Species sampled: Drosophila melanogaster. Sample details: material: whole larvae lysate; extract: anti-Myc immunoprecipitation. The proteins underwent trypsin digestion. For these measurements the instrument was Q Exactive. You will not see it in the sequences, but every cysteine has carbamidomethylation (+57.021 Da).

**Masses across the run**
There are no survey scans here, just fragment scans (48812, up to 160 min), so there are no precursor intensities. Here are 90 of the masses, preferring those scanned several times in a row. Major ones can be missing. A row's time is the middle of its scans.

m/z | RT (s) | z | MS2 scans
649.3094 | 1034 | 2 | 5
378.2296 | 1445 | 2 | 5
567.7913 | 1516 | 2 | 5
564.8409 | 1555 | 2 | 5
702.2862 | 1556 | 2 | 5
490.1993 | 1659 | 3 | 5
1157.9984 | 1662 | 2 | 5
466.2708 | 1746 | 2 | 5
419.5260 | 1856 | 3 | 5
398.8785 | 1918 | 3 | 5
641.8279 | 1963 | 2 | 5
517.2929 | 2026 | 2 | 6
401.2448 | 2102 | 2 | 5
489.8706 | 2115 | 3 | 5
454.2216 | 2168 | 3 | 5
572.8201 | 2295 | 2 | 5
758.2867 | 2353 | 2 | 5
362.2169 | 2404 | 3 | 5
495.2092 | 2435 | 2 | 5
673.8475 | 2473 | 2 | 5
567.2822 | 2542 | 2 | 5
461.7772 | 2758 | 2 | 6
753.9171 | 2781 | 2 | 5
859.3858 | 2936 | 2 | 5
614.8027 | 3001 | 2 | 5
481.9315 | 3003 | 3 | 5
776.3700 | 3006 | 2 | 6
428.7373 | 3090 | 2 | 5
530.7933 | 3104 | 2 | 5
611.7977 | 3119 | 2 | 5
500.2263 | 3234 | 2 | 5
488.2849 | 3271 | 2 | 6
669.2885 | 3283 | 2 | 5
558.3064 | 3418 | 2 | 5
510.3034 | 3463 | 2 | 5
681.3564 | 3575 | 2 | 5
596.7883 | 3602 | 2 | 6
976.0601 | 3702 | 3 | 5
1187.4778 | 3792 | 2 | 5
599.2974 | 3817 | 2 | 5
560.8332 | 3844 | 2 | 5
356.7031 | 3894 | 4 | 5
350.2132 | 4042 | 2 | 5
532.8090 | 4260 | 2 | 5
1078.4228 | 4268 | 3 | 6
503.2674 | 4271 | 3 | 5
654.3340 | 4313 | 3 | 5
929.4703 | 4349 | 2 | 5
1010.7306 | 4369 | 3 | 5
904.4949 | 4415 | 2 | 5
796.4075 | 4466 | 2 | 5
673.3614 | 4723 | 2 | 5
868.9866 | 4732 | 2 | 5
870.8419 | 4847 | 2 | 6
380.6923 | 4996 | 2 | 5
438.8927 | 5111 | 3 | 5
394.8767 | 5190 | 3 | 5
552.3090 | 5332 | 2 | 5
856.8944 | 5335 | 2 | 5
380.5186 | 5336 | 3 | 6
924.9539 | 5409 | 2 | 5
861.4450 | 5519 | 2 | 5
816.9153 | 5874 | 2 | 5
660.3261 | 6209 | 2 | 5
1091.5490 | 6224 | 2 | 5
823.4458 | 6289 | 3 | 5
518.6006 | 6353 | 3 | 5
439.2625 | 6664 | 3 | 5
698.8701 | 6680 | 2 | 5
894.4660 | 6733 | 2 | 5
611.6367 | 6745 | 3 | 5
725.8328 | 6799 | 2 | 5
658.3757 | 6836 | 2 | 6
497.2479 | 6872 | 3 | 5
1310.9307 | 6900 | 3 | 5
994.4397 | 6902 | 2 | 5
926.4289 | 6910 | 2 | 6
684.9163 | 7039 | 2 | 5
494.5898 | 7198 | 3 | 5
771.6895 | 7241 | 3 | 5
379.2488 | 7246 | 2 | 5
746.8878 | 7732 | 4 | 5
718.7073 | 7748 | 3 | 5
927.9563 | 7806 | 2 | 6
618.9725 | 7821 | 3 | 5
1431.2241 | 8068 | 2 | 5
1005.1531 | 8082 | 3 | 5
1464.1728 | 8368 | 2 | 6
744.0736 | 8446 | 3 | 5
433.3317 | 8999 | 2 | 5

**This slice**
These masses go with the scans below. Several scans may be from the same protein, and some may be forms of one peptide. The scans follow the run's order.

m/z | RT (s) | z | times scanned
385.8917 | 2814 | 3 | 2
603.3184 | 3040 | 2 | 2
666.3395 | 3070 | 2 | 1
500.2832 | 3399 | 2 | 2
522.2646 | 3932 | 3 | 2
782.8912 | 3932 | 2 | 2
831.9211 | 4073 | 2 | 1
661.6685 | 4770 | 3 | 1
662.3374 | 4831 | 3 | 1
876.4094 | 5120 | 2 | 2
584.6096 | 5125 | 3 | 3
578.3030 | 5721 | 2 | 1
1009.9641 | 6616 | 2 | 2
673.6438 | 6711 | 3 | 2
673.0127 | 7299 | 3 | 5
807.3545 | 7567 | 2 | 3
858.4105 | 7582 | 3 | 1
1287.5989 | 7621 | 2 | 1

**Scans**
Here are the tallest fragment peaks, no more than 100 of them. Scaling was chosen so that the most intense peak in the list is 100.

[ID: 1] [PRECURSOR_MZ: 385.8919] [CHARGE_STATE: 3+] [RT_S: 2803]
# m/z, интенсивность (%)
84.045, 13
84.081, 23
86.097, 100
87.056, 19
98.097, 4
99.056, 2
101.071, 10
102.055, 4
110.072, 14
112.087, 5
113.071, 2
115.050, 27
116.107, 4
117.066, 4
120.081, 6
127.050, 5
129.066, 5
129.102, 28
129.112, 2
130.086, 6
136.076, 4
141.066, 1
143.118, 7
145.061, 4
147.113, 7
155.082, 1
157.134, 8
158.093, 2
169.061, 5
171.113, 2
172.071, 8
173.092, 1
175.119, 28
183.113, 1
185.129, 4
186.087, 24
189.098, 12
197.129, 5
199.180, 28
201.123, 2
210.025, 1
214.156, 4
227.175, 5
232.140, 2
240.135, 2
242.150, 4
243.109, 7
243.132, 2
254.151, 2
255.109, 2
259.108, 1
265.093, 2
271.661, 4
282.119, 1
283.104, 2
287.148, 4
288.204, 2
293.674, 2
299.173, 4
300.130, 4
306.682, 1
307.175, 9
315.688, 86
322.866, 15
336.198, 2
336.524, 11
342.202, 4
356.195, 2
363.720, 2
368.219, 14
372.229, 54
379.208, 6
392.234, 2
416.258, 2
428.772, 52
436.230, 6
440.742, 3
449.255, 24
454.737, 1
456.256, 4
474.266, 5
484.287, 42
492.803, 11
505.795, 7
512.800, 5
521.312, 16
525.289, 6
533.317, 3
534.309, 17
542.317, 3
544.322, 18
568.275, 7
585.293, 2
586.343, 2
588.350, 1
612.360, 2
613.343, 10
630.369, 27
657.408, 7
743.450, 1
Peak annotations: Q-NH3 immonium at 84.05, L/I immonium at 86.10, a2 at 87.06, Q immonium at 101.07, R-NH3 immonium at 112.09, b2 at 115.05, R immonium at 129.11, y1-NH3 at 158.09, b3 at 172.07, y1 at 175.12, internal GQ at 186.09, internal II-CO at 199.18, internal QI-CO at 214.16, internal II at 227.18, internal QI at 242.15, internal GGQ at 243.11, b4-H2O at 282.12, b4-NH3 at 283.10, internal GQI at 299.17, b4 at 300.13, y5-H2O(2+) at 306.68, y5-NH3(2+) at 307.18, y5(2+) at 315.69, internal GGQI at 356.20, y6-NH3(2+) at 363.72, y6(2+) at 372.23, y7(2+) at 428.77, internal PTTR at 456.26, y8-NH3(2+) at 484.29, y8(2+) at 492.80, y9-NH3(2+) at 512.80, y9(2+) at 521.31, y4 at 533.32, y5-H2O at 612.36, y5-NH3 at 613.34, y5 at 630.37, y6 at 743.45
Hits:
* GGGQIIPTTRR (confidence 99%)

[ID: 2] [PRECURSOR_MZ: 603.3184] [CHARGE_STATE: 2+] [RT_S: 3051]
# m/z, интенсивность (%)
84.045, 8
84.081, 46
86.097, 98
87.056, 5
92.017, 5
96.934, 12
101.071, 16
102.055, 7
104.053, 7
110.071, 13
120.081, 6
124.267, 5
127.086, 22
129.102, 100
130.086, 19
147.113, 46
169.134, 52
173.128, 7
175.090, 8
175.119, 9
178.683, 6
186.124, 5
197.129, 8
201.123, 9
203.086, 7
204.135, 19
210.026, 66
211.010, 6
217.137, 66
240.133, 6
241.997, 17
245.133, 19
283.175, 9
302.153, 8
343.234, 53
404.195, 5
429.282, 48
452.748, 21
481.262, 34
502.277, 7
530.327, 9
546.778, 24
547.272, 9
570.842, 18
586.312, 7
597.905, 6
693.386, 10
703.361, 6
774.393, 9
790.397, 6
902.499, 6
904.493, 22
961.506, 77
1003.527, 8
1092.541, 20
Peak annotations: K-NH3 immonium at 84.08, L/I immonium at 86.10, N immonium at 87.06, M immonium at 104.05, y1-H2O at 129.10, y1-NH3 at 130.09, y1 at 147.11, internal GK at 186.12, a2 at 217.14, b2 at 245.13, internal PGK at 283.18, b3 at 302.15, y4 at 429.28, y8(2+) at 452.75, y9(2+) at 481.26, y5 at 530.33, y10(2+) at 546.78, y6 at 693.39, y7-NH3 at 790.40, y8 at 904.49, y9 at 961.51, y10 at 1092.54
Hits:
* IMGPNYTPGKK (confidence 98%)

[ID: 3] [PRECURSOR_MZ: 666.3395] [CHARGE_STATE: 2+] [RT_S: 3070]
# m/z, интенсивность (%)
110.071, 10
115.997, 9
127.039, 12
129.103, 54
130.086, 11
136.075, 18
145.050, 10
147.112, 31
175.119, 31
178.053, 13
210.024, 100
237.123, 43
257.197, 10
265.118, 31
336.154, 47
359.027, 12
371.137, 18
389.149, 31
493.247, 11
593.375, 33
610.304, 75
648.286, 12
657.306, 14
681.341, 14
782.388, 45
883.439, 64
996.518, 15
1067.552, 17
Peak annotations: H immonium at 110.07, Y immonium at 136.08, y1 at 175.12, a2 at 237.12, b2 at 265.12, b3 at 336.15, y6 at 610.30, y7 at 681.34, y8 at 782.39, y9 at 883.44, y10 at 996.52, y11 at 1067.55
Hits:
* TYALTTAPSGHGR (confidence 99%)

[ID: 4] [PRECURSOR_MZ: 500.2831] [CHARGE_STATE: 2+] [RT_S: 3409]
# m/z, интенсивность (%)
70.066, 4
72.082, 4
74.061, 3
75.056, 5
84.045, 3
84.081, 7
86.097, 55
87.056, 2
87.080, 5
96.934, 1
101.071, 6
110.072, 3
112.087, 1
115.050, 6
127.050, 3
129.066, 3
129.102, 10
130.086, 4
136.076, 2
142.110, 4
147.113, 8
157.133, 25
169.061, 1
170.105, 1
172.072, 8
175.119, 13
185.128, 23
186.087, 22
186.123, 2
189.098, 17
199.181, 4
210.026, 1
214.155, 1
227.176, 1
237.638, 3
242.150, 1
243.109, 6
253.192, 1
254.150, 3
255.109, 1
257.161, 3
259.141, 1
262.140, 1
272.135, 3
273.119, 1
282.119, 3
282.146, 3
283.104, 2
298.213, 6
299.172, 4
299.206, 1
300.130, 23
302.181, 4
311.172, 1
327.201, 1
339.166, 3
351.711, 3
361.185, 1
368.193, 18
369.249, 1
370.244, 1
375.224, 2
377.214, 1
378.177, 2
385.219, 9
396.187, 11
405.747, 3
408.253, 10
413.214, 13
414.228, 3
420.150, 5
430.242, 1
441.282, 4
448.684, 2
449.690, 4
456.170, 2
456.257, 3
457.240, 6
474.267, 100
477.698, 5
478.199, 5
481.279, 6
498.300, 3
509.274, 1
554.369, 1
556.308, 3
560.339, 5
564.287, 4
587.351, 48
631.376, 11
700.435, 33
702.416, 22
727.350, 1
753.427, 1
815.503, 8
Against scan 1, the neutral mass is about 156.10 Da lighter. Recurring here: scan 1's b2, b3, b4 and y1. Shifted by that mass: scan 1's y4 to 377.21 (y3 here), y5 to 474.27 (y4 here), y6 to 587.35 (y5 here).
Peak annotations: P immonium at 70.07, T immonium at 74.06, Q-NH3 immonium at 84.05, L/I immonium at 86.10, a2 at 87.06, Q immonium at 101.07, R-NH3 immonium at 112.09, b2 at 115.05, b3 at 172.07, y1 at 175.12, internal GQ at 186.09, internal II-CO at 199.18, internal QI-CO at 214.16, internal II at 227.18, internal QI at 242.15, internal GGQ at 243.11, y2-NH3 at 259.14, a4 at 272.14, b4-H2O at 282.12, b4-NH3 at 283.10, internal GQI at 299.17, b4 at 300.13, y3 at 377.21, a5 at 385.22, b5-NH3 at 396.19, y7-H2O(2+) at 405.75, b5 at 413.21, y4-H2O at 456.26, y4-NH3 at 457.24, y4 at 474.27, b6-NH3 at 509.27, y5 at 587.35, y6 at 700.44
Hits:
* GGGQIIPTTR (confidence 99%)
Apparently also in the isolation window: ALIAAGKLDK, charge 2, m/z 500.31; its peaks: y1 at 147.11, b2 at 185.13, y2 at 262.14, b3 at 298.21, b4 at 369.25, y3 at 375.22, y5 at 560.34, y6 at 631.38, y7 at 702.42, y8 at 815.50

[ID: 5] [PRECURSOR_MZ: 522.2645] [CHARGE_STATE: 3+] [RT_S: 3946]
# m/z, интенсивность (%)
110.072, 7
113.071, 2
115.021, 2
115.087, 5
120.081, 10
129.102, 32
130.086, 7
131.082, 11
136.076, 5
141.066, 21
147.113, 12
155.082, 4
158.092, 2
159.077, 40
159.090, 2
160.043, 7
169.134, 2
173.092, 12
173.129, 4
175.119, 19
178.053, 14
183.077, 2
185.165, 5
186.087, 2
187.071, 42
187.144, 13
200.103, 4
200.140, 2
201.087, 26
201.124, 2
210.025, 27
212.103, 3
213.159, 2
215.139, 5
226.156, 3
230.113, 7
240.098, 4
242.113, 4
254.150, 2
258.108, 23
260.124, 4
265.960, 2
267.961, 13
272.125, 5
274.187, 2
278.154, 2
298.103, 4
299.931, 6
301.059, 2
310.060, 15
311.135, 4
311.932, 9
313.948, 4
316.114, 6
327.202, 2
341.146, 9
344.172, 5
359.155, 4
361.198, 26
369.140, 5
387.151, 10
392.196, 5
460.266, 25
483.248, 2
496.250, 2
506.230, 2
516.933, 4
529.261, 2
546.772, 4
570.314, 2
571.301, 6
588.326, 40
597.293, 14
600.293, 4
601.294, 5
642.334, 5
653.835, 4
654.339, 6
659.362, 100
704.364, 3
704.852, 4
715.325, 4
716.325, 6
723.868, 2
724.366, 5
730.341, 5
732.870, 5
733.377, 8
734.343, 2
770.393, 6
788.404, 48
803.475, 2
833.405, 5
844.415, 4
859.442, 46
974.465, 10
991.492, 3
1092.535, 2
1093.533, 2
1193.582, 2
Peak annotations: H immonium at 110.07, F immonium at 120.08, y1-H2O at 129.10, y1-NH3 at 130.09, a2 at 131.08, b2-H2O at 141.07, y1 at 147.11, b2 at 159.08, b3-H2O at 242.11, b3 at 260.12, y2 at 278.15, y3 at 392.20, b9(2+) at 483.25, y4 at 529.26, y5 at 600.29, b7-H2O at 704.36, y6 at 715.33
Hits:
* TGTITTFKDAHNMK (confidence 90%)

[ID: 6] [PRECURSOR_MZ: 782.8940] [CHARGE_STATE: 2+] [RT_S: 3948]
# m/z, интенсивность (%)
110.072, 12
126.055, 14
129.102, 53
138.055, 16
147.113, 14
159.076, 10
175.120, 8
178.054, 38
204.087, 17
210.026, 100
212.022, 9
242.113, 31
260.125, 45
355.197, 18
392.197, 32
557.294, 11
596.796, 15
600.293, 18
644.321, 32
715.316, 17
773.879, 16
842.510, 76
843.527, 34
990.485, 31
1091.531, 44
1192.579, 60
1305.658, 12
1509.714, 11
Same neutral mass as scan 5, at another charge and at about the same time. The peaks in common include that scan's b2, b3, y1, y3, y5 and y6.
Peak annotations: H immonium at 110.07, y1-H2O at 129.10, y1 at 147.11, b2 at 159.08, b3-H2O at 242.11, b3 at 260.13, b4-H2O at 355.20, y3 at 392.20, b6-H2O at 557.29, y10(2+) at 596.80, y5 at 600.29, b12(2+) at 644.32, y6 at 715.32, y8 at 990.49, y9 at 1091.53, y10 at 1192.58, y11 at 1305.66
Hits:
* TGTITTFKDAHNMK (confidence 99%)

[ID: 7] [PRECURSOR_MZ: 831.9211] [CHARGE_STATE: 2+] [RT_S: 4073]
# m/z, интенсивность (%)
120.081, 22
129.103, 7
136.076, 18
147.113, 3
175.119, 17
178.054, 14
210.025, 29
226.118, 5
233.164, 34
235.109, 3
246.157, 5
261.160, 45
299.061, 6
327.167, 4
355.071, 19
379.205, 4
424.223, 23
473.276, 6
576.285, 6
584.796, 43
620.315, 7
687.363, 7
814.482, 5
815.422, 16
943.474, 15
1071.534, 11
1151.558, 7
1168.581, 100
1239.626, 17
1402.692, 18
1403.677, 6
Peak annotations: F immonium at 120.08, Y immonium at 136.08, y1 at 175.12, internal PQ at 226.12, a2 at 233.16, internal YA at 235.11, b2 at 261.16, b3 at 424.22, y9-NH3(2+) at 576.29, y9(2+) at 584.80, y10(2+) at 620.32, y5 at 687.36, y6 at 815.42, y7 at 943.47, y8 at 1071.53, y9-NH3 at 1151.56, y9 at 1168.58, y10 at 1239.63, y11 at 1402.69
Hits:
* FIYAPQQQQQQQR (confidence 99%)

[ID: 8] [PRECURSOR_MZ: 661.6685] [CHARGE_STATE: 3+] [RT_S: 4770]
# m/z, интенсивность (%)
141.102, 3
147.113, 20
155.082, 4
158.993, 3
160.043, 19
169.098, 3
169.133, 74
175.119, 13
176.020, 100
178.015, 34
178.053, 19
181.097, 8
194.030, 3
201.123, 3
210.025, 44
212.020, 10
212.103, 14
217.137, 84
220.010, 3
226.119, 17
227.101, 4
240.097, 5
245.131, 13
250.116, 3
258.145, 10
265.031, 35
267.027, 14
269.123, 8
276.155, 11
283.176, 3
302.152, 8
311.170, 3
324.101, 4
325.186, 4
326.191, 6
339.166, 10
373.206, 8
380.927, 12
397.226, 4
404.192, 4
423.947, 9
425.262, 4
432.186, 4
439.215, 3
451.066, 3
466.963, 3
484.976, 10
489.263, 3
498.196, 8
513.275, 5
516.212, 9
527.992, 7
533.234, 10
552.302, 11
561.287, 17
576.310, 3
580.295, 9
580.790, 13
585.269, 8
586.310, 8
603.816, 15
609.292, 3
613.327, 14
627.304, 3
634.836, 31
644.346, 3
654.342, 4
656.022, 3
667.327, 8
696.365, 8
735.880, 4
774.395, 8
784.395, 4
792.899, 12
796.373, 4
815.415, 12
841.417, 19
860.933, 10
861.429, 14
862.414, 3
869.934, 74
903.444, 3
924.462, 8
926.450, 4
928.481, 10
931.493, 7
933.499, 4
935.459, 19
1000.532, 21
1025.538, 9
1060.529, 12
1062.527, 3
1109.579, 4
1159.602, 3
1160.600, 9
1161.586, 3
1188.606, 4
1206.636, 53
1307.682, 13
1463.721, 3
Compared with scan 2, this peptide measures about 777.36 Da heavier. The peaks in common include scan 2's b2, b3 and y1. Moved by the same mass, divided by the ion's charge: scan 2's y4 to 1206.64 (y10 here), y5 to 1307.68 (y11 here), y8(2+) to 841.42 (y14(2+) here), y9(2+) to 869.93 (y15(2+) here), y10(2+) to 935.46 (y16(2+) here).
Peak annotations: y1 at 147.11, a2 at 217.14, b2 at 245.13, y2-H2O at 258.15, internal GPN at 269.12, y2 at 276.16, internal PGK at 283.18, b3 at 302.15, internal GPNY at 432.19, y3 at 439.22, y4 at 552.30, y14(3+) at 561.29, y15(3+) at 580.30, y10(2+) at 603.82, y11(2+) at 654.34, y5 at 667.33, y12(2+) at 735.88, y13(2+) at 792.90, y6 at 796.37, y14(2+) at 841.42, y15-H2O(2+) at 860.93, y15-NH3(2+) at 861.43, y15(2+) at 869.93, y7 at 924.46, y16-H2O(2+) at 926.45, y16(2+) at 935.46, y9 at 1109.58, y10 at 1206.64, y11 at 1307.68
Hits:
* IMGPNYTPGKKEDLYEK (confidence 99%)

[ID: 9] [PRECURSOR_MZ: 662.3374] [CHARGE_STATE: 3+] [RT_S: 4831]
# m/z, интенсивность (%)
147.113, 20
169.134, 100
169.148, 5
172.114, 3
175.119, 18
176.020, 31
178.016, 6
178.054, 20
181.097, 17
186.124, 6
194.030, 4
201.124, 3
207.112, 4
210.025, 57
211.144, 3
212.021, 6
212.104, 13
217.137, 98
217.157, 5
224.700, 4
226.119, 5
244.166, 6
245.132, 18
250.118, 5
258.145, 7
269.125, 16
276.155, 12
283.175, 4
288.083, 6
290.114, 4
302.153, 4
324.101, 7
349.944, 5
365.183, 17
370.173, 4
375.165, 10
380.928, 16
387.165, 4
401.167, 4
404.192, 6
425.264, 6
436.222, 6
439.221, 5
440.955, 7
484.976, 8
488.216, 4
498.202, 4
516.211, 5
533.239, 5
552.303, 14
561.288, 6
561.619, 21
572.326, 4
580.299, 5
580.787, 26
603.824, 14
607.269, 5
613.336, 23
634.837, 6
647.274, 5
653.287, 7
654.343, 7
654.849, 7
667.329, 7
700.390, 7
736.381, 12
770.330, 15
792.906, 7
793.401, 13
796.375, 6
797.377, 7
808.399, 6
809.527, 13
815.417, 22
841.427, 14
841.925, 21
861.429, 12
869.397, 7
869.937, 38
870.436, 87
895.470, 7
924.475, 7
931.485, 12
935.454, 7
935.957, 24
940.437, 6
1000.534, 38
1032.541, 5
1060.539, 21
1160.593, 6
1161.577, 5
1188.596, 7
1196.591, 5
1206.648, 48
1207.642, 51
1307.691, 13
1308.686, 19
Peak annotations: y1 at 147.11, a2 at 217.14, b2 at 245.13, y2-H2O at 258.15, internal GPN at 269.13, y2 at 276.16, internal PGK at 283.18, b3 at 302.15, internal PNY at 375.17, y3 at 439.22, y4 at 552.30, y14(3+) at 561.29, y14(3+) 13C at 561.62, y15(3+) at 580.30, y10(2+) at 603.82, y11(2+) at 654.34, y11(2+) 13C at 654.85, y5 at 667.33, y13(2+) at 792.91, y13(2+) 13C at 793.40, y6 at 796.38, y6 13C at 797.38, y14(2+) at 841.43, y14(2+) 13C at 841.93, y15-NH3(2+) at 861.43, y15(2+) at 869.94, y15(2+) 13C at 870.44, y7 at 924.48, y16(2+) at 935.45, y16(2+) 13C at 935.96, y10 at 1206.65, y10 13C at 1207.64, y11 at 1307.69, y11 13C at 1308.69
Hits:
* IMGPNYTPGKKEDLYEK with an M+2 precursor (confidence 99%)

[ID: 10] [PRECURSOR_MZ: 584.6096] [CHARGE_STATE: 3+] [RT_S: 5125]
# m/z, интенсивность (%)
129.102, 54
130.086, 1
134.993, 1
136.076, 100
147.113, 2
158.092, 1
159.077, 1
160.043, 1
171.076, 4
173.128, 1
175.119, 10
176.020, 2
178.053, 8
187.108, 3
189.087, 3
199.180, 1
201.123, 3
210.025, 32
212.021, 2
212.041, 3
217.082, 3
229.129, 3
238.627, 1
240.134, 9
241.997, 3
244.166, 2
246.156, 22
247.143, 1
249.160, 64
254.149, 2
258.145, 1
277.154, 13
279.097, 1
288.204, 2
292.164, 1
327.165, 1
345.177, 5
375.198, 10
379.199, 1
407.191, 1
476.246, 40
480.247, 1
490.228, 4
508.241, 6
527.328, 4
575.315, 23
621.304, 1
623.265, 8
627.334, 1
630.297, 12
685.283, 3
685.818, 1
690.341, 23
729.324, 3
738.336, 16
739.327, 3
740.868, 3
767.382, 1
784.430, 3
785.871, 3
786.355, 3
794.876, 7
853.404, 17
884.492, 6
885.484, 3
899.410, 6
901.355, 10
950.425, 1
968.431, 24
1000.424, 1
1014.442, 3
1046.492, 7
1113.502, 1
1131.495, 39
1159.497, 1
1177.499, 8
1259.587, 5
Peak annotations: Y immonium at 136.08, y1-NH3 at 158.09, internal LS-CO at 173.13, y1 at 175.12, internal SE-CO at 189.09, internal LS at 201.12, internal SE at 217.08, y2-NH3 at 229.13, y4(2+) at 238.63, internal EK-H2O at 240.13, y2 at 246.16, a2 at 249.16, internal EK at 258.15, b2 at 277.15, internal YD at 279.10, internal KY at 292.16, internal SEK-H2O at 327.17, internal SEK at 345.18, y3 at 375.20, internal KYD at 407.19, y4 at 476.25, internal SEKY at 508.24, y5 at 575.32, y10(2+) at 630.30, y11-H2O(2+) at 685.82, y6 at 690.34, y12-H2O(2+) at 729.32, y12(2+) at 738.34, y13-H2O(2+) at 785.87, y13(2+) at 794.88, y7 at 853.40, b7 at 899.41, y8-H2O at 950.43, y8 at 968.43, y9 at 1131.50, b9-H2O at 1159.50, b9 at 1177.50, y10 at 1259.59
Hits:
* YLSEKYDYDVTEAR (confidence 99%)

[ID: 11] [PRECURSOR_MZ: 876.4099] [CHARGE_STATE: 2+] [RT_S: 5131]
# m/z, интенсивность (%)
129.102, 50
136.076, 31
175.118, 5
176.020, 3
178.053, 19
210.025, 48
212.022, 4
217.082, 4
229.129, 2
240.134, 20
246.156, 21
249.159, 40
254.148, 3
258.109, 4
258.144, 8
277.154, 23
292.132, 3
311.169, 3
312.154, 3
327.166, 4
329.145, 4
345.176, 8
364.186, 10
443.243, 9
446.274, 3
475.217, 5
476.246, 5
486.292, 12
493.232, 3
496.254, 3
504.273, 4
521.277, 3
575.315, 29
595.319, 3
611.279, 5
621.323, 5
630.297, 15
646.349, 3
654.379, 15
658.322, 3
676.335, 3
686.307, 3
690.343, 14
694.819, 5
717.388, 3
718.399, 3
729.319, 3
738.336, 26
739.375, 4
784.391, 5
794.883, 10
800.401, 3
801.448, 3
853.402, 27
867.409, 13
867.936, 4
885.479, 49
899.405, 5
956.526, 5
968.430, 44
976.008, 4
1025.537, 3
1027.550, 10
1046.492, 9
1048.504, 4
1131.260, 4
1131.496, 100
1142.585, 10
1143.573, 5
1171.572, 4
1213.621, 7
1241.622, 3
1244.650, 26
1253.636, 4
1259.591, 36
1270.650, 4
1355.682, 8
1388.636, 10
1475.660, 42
The same neutral mass as scan 10, at another charge and at about the same time. Recurring here: that scan's y6, y7, y8, y9, y10, y10(2+), y12(2+) and y13(2+).
Peak annotations: Y immonium at 136.08, y1 at 175.12, internal SE at 217.08, y2-NH3 at 229.13, y2 at 246.16, a2 at 249.16, b2 at 277.15, internal SEK-H2O at 327.17, internal SEK at 345.18, b3 at 364.19, b4-H2O at 475.22, y4 at 476.25, b4 at 493.23, y5 at 575.32, b5 at 621.32, y10(2+) at 630.30, y11-NH3(2+) at 686.31, y6 at 690.34, y11(2+) at 694.82, y12(2+) at 738.34, b6 at 784.39, y13(2+) at 794.88, y7 at 853.40, prec-H2O(2+) at 867.41, b7 at 899.41, y8 at 968.43, y9 at 1131.50, y10 at 1259.59, y11 at 1388.64, y12 at 1475.66
Hits:
* YLSEKYDYDVTEAR (confidence 99%)
Apparently also in the isolation window: EKLSSMPVGGGGAVAAADAAPAAAAGGDKK, charge 3, m/z 875.78; its peaks: b2 at 258.14, y5 at 504.27, y7 at 646.35, b6 at 676.34, y8 at 717.39, y10 at 885.48, y12 at 1027.55, y13 at 1142.59, b13 at 1171.57, y14 at 1213.62, b14 at 1270.65, y16 at 1355.68

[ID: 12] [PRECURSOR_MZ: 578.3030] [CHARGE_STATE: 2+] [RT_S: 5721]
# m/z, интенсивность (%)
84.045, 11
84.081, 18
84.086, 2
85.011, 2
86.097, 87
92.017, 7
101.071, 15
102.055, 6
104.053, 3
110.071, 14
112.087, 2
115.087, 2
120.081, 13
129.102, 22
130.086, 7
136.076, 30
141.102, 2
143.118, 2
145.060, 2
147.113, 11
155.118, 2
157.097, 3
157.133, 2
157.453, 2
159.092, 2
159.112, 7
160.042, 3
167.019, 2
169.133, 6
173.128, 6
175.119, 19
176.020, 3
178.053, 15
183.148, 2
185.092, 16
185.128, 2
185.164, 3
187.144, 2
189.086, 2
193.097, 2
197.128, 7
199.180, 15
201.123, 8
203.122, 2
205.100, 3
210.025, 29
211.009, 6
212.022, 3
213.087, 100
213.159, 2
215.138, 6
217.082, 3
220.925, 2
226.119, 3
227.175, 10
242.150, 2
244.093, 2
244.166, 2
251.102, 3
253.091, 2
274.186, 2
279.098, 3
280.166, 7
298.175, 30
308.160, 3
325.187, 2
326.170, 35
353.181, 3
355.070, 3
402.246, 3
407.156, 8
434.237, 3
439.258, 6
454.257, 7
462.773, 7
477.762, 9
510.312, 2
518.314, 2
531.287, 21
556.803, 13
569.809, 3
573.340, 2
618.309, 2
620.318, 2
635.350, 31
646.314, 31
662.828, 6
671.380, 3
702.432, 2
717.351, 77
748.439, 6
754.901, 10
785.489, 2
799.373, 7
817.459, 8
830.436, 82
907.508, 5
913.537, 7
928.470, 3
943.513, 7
Peak annotations: E-H2O immonium at 84.05, L/I immonium at 86.10, E immonium at 102.06, R-NH3 immonium at 112.09, internal LA-CO at 157.13, y1 at 175.12, a2 at 185.09, internal LA at 185.13, internal IL-CO at 199.18, b2 at 213.09, internal IL at 227.18, internal EN at 244.09, a3 at 298.18, b3-H2O at 308.16, b3 at 326.17, y3 at 402.25, b4 at 439.26, y4 at 531.29, y5 at 646.31, y6 at 717.35, y7 at 830.44, y8 at 943.51
Hits:
* (+26)-EGILADENLR (confidence 90%)

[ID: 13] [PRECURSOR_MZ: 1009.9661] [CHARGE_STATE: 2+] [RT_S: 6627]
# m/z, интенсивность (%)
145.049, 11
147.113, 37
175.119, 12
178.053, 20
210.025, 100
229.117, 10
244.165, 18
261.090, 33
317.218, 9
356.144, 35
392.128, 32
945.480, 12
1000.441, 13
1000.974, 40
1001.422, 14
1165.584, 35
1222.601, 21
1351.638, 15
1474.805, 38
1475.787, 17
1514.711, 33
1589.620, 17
Peak annotations: y1 at 147.11, b2 at 261.09, y3 at 317.22, b3 at 392.13, y11 at 1165.58, y12 at 1222.60, y13 at 1351.64, y14 at 1514.71, b14 at 1589.62
Hits:
* MEMLYEGPHDDEAAIAVK (confidence 99%)

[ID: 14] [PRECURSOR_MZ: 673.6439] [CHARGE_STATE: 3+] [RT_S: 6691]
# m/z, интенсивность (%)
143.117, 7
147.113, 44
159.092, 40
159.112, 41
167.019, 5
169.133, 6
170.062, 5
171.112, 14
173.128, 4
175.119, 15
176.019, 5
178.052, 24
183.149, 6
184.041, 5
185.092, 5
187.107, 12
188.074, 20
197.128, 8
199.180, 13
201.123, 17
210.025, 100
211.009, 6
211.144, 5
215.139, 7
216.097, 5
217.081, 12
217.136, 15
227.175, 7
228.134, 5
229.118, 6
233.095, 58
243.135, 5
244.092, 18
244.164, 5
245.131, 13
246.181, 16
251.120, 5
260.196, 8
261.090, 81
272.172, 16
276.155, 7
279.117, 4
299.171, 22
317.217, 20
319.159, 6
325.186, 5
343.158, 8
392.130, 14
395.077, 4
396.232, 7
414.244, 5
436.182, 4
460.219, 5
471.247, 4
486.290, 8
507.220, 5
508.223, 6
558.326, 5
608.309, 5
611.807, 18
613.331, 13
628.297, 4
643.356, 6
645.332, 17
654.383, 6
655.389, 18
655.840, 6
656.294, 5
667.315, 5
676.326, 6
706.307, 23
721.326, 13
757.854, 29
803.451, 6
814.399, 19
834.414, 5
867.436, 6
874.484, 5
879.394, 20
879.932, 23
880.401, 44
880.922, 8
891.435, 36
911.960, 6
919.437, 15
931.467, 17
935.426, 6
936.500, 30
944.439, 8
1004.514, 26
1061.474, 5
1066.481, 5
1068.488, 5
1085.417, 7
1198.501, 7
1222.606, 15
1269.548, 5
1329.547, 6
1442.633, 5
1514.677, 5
The same neutral mass as scan 13, in a different charge state. Shared peaks include scan 13's b2, b3, y1, y3 and y12.
Peak annotations: y1 at 147.11, y3(2+) at 159.11, a2 at 233.10, y2 at 246.18, b2 at 261.09, y3 at 317.22, b3 at 392.13, y12(2+) at 611.81, y13-H2O(2+) at 667.32, y13(2+) at 676.33, y14(2+) at 757.85, y15(2+) at 814.40, y9 at 931.47, y17(2+) at 944.44, y12 at 1222.61
Hits:
* MEMLYEGPHDDEAAIAVK (confidence 99%)

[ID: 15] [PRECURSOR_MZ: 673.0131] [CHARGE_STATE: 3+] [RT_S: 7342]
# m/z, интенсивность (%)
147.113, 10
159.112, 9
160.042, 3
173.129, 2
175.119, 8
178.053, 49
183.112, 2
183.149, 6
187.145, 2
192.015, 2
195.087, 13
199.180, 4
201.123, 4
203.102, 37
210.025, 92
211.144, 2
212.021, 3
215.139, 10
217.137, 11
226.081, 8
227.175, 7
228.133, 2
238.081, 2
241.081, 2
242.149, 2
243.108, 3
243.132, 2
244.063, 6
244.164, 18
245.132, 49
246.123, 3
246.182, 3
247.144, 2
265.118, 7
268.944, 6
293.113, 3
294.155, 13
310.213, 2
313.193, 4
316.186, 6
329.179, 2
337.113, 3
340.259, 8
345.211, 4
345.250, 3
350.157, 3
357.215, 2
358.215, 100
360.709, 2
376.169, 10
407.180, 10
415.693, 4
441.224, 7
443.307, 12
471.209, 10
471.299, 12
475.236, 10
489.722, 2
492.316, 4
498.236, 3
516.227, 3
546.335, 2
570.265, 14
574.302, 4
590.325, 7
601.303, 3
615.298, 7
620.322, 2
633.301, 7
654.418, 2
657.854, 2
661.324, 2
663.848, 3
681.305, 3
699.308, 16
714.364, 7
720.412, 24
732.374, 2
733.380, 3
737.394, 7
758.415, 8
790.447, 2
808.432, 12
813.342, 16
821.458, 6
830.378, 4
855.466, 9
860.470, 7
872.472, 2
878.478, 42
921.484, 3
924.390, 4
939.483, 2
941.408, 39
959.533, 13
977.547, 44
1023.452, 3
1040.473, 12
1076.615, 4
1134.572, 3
Peak annotations: y1 at 147.11, y3(2+) at 173.13, b2 at 195.09, y2 at 246.18, b3 at 294.16, y3 at 345.25, b6(2+) at 350.16, internal VVGT at 357.22, y6(2+) at 360.71, internal PMF at 376.17, b7(2+) at 407.18, b4 at 441.22, b8(2+) at 471.21, internal PMFV at 475.24, y4 at 492.32, b5 at 570.27, internal PMFVV at 574.30, b6-H2O at 681.31, b6 at 699.31, y6 at 720.41, b7 at 813.34, y7 at 821.46, y8-H2O at 860.47, y8 at 878.48, b8-NH3 at 924.39, b8 at 941.41, y9-H2O at 959.53, y9 at 977.55, b9-NH3 at 1023.45, b9 at 1040.47, y10 at 1076.62
Hits:
* GHVFEENQVVGTPMFVVK (confidence 99%)

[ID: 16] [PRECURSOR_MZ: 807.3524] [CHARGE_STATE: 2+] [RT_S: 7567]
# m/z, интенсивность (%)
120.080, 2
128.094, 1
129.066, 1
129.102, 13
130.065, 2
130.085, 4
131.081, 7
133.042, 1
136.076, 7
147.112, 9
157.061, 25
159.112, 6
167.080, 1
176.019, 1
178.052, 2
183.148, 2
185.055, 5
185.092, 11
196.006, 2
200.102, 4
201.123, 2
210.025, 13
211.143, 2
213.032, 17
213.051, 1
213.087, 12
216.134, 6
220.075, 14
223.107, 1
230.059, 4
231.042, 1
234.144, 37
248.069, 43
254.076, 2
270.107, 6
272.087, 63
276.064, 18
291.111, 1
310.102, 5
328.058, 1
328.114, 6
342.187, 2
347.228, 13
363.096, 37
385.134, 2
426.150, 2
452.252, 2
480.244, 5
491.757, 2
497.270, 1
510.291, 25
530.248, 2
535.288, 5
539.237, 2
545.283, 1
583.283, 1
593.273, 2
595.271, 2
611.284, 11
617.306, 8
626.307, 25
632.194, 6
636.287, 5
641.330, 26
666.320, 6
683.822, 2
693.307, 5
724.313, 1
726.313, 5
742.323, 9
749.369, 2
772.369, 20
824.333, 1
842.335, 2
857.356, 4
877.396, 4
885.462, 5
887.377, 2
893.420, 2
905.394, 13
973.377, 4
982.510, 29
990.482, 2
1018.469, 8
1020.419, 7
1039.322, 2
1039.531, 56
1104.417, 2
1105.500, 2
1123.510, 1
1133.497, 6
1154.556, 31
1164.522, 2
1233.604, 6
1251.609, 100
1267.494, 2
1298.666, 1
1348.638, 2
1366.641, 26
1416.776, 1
Peak annotations: y1-H2O at 129.10, y1-NH3 at 130.09, C(cam) immonium at 133.04, Y immonium at 136.08, y1 at 147.11, internal PL-CO at 183.15, internal DP-CO at 185.09, internal IS at 201.12, internal PL at 211.14, internal DP at 213.09, y2-H2O at 216.13, a2 at 220.08, b2-H2O at 230.06, y2 at 234.14, b2 at 248.07, internal PDG at 270.11, internal CD at 276.06, internal DPD at 328.11, y3 at 347.23, b3 at 363.10, internal DPDG at 385.13, internal MMY at 426.15, internal PDGPL at 480.24, y8(2+) at 491.76, y4 at 510.29, internal LMMY at 539.24, internal PDGPLM at 611.28, y11-H2O(2+) at 617.31, y11(2+) at 626.31, b6 at 632.19, internal PLMMY at 636.29, y5 at 641.33, y12(2+) at 683.82, internal PLMMYI at 749.37, y6 at 772.37, b8-H2O at 824.33, b8 at 842.34, y7 at 885.46, b9 at 973.38, y8 at 982.51, y9 at 1039.53, b10 at 1104.42, y10 at 1154.56, y11-H2O at 1233.60, y11 at 1251.61, y12-H2O at 1348.64, y12 at 1366.64
Hits:
* SCDPDGPLMMYISK (confidence 99%)

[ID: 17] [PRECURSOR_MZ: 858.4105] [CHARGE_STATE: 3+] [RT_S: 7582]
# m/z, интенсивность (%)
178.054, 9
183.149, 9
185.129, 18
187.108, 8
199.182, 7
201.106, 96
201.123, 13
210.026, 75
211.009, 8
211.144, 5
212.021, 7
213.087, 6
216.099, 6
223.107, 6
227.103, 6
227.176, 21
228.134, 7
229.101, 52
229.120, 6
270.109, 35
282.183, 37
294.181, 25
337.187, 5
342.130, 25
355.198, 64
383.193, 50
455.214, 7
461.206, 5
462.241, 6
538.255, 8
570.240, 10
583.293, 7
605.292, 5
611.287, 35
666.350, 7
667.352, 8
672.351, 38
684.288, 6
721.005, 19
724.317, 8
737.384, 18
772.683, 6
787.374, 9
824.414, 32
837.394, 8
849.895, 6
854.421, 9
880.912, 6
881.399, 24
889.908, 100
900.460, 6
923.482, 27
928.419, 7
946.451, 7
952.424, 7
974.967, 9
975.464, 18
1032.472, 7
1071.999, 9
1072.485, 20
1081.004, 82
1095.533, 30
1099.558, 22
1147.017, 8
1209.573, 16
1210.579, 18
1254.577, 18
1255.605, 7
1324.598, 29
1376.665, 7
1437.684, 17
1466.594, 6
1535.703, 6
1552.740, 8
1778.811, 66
Peak annotations: internal LP-CO at 183.15, b2 at 185.13, internal VS at 187.11, internal PM-CO at 201.11, internal DI-CO at 201.12, internal LP at 211.14, internal PD at 213.09, internal PE at 227.10, internal PM at 229.10, internal DI at 229.12, internal PDG at 270.11, b3 at 282.18, y2 at 294.18, internal PED at 342.13, internal PDGL at 383.19, internal LPED at 455.21, y8(2+) at 462.24, y4 at 538.26, internal PEDID at 570.24, y11(2+) at 605.29, internal PMPDGL at 611.29, y5 at 666.35, internal PEDIDN at 684.29, y6 at 737.38, y7 at 824.41, y16-H2O(2+) at 880.91, y16-NH3(2+) at 881.40, y16(2+) at 889.91, y8 at 923.48, y17(2+) at 946.45, y18(2+) at 974.97, y18(2+) 13C at 975.46, y19(2+) at 1032.47, y20-H2O(2+) at 1072.00, y20-NH3(2+) at 1072.49, y20(2+) at 1081.00, y10 at 1095.53, y11 at 1209.57, y11 13C at 1210.58, y12 at 1324.60, y13 at 1437.68, b15 at 1535.70, y16 at 1778.81
Hits:
* ALPMPDGLPEDIDNGDVSAKDEFK (confidence 99%)

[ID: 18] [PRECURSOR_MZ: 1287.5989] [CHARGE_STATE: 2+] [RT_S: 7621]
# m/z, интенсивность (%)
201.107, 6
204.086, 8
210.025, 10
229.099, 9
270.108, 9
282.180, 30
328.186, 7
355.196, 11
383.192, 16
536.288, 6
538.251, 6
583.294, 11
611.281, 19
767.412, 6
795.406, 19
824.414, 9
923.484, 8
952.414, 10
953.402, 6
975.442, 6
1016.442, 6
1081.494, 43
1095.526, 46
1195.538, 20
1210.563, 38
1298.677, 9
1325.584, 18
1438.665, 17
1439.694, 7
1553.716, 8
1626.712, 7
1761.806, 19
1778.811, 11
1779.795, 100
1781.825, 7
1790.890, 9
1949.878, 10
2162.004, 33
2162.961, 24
Compared with scan 17, the neutral mass is about 0.97 Da heavier. Shared peaks include scan 17's b3, y4, y7, y8 and y10. Moved by the same mass, divided by the ion's charge: that scan's y11 to 1210.56, y12 to 1325.58, y13 to 1438.67, y16 to 1779.80, y18(2+) to 975.44.
Peak annotations: internal PM-CO at 201.11, internal PM at 229.10, internal PDG at 270.11, b3 at 282.18, internal PDGL at 383.19, y4 at 538.25, internal PMPDGL at 611.28, a8 at 767.41, b8 at 795.41, y7 at 824.41, y8 at 923.48, y18(2+) at 975.44, y20(2+) at 1081.49, y10 at 1095.53, y22(2+) at 1195.54, y11 at 1210.56, y12 at 1325.58, y13 at 1438.67, y14 at 1553.72, y16-H2O at 1761.81, y16 at 1779.80, y18 at 1949.88, y20 at 2162.00
Hits:
* ALPMPDGLPEDIDN(deam)GDVSAKDEFK (confidence 99%)

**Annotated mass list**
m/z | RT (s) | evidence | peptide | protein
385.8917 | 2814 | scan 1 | GGGQIIPTTRR | eEF2
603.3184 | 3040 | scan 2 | IMGPNYTPGKK | eEF2
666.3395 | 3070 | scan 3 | TYALTTAPSGHGR | ReepA
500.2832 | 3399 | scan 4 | GGGQIIPTTR | eEF2
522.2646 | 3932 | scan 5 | TGTITTFKDAHNMK | eEF2
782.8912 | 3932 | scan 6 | TGTITTFKDAHNMK | eEF2
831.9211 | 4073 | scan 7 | FIYAPQQQQQQQR | ReepA
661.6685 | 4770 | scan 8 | IMGPNYTPGKKEDLYEK | eEF2
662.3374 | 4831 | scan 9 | IMGPNYTPGKKEDLYEK with an M+2 precursor | eEF2
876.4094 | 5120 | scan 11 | YLSEKYDYDVTEAR | eEF2
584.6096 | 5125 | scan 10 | YLSEKYDYDVTEAR | eEF2
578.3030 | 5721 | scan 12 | (+26)-EGILADENLR | eEF2
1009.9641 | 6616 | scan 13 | MEMLYEGPHDDEAAIAVK | eEF2
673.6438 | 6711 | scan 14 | MEMLYEGPHDDEAAIAVK | eEF2
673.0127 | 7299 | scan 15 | GHVFEENQVVGTPMFVVK | eEF2
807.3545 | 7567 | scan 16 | SCDPDGPLMMYISK | eEF2
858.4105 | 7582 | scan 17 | ALPMPDGLPEDIDNGDVSAKDEFK | eEF2
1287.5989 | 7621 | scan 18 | ALPMPDGLPEDIDN(deam)GDVSAKDEFK | eEF2

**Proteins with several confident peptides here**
- Scans 1, 2, 4, 5, 6, 8, 9, 10, 11, 12, 13, 14, 15, 16, 17 and 18: 11 peptides of Eukaryotic translation elongation factor 2 (eEF2, P13060). These scans cover residues 355-386, 415-431, 468-481, 592-615, 620-633, 675-684, 703-713 and 754-771 of its 844 residues.
- Scans 3 and 7: 2 peptides of LD42159p (ReepA, Q8SX60). These scans cover residues 50-62 and 287-299 of its 435 residues.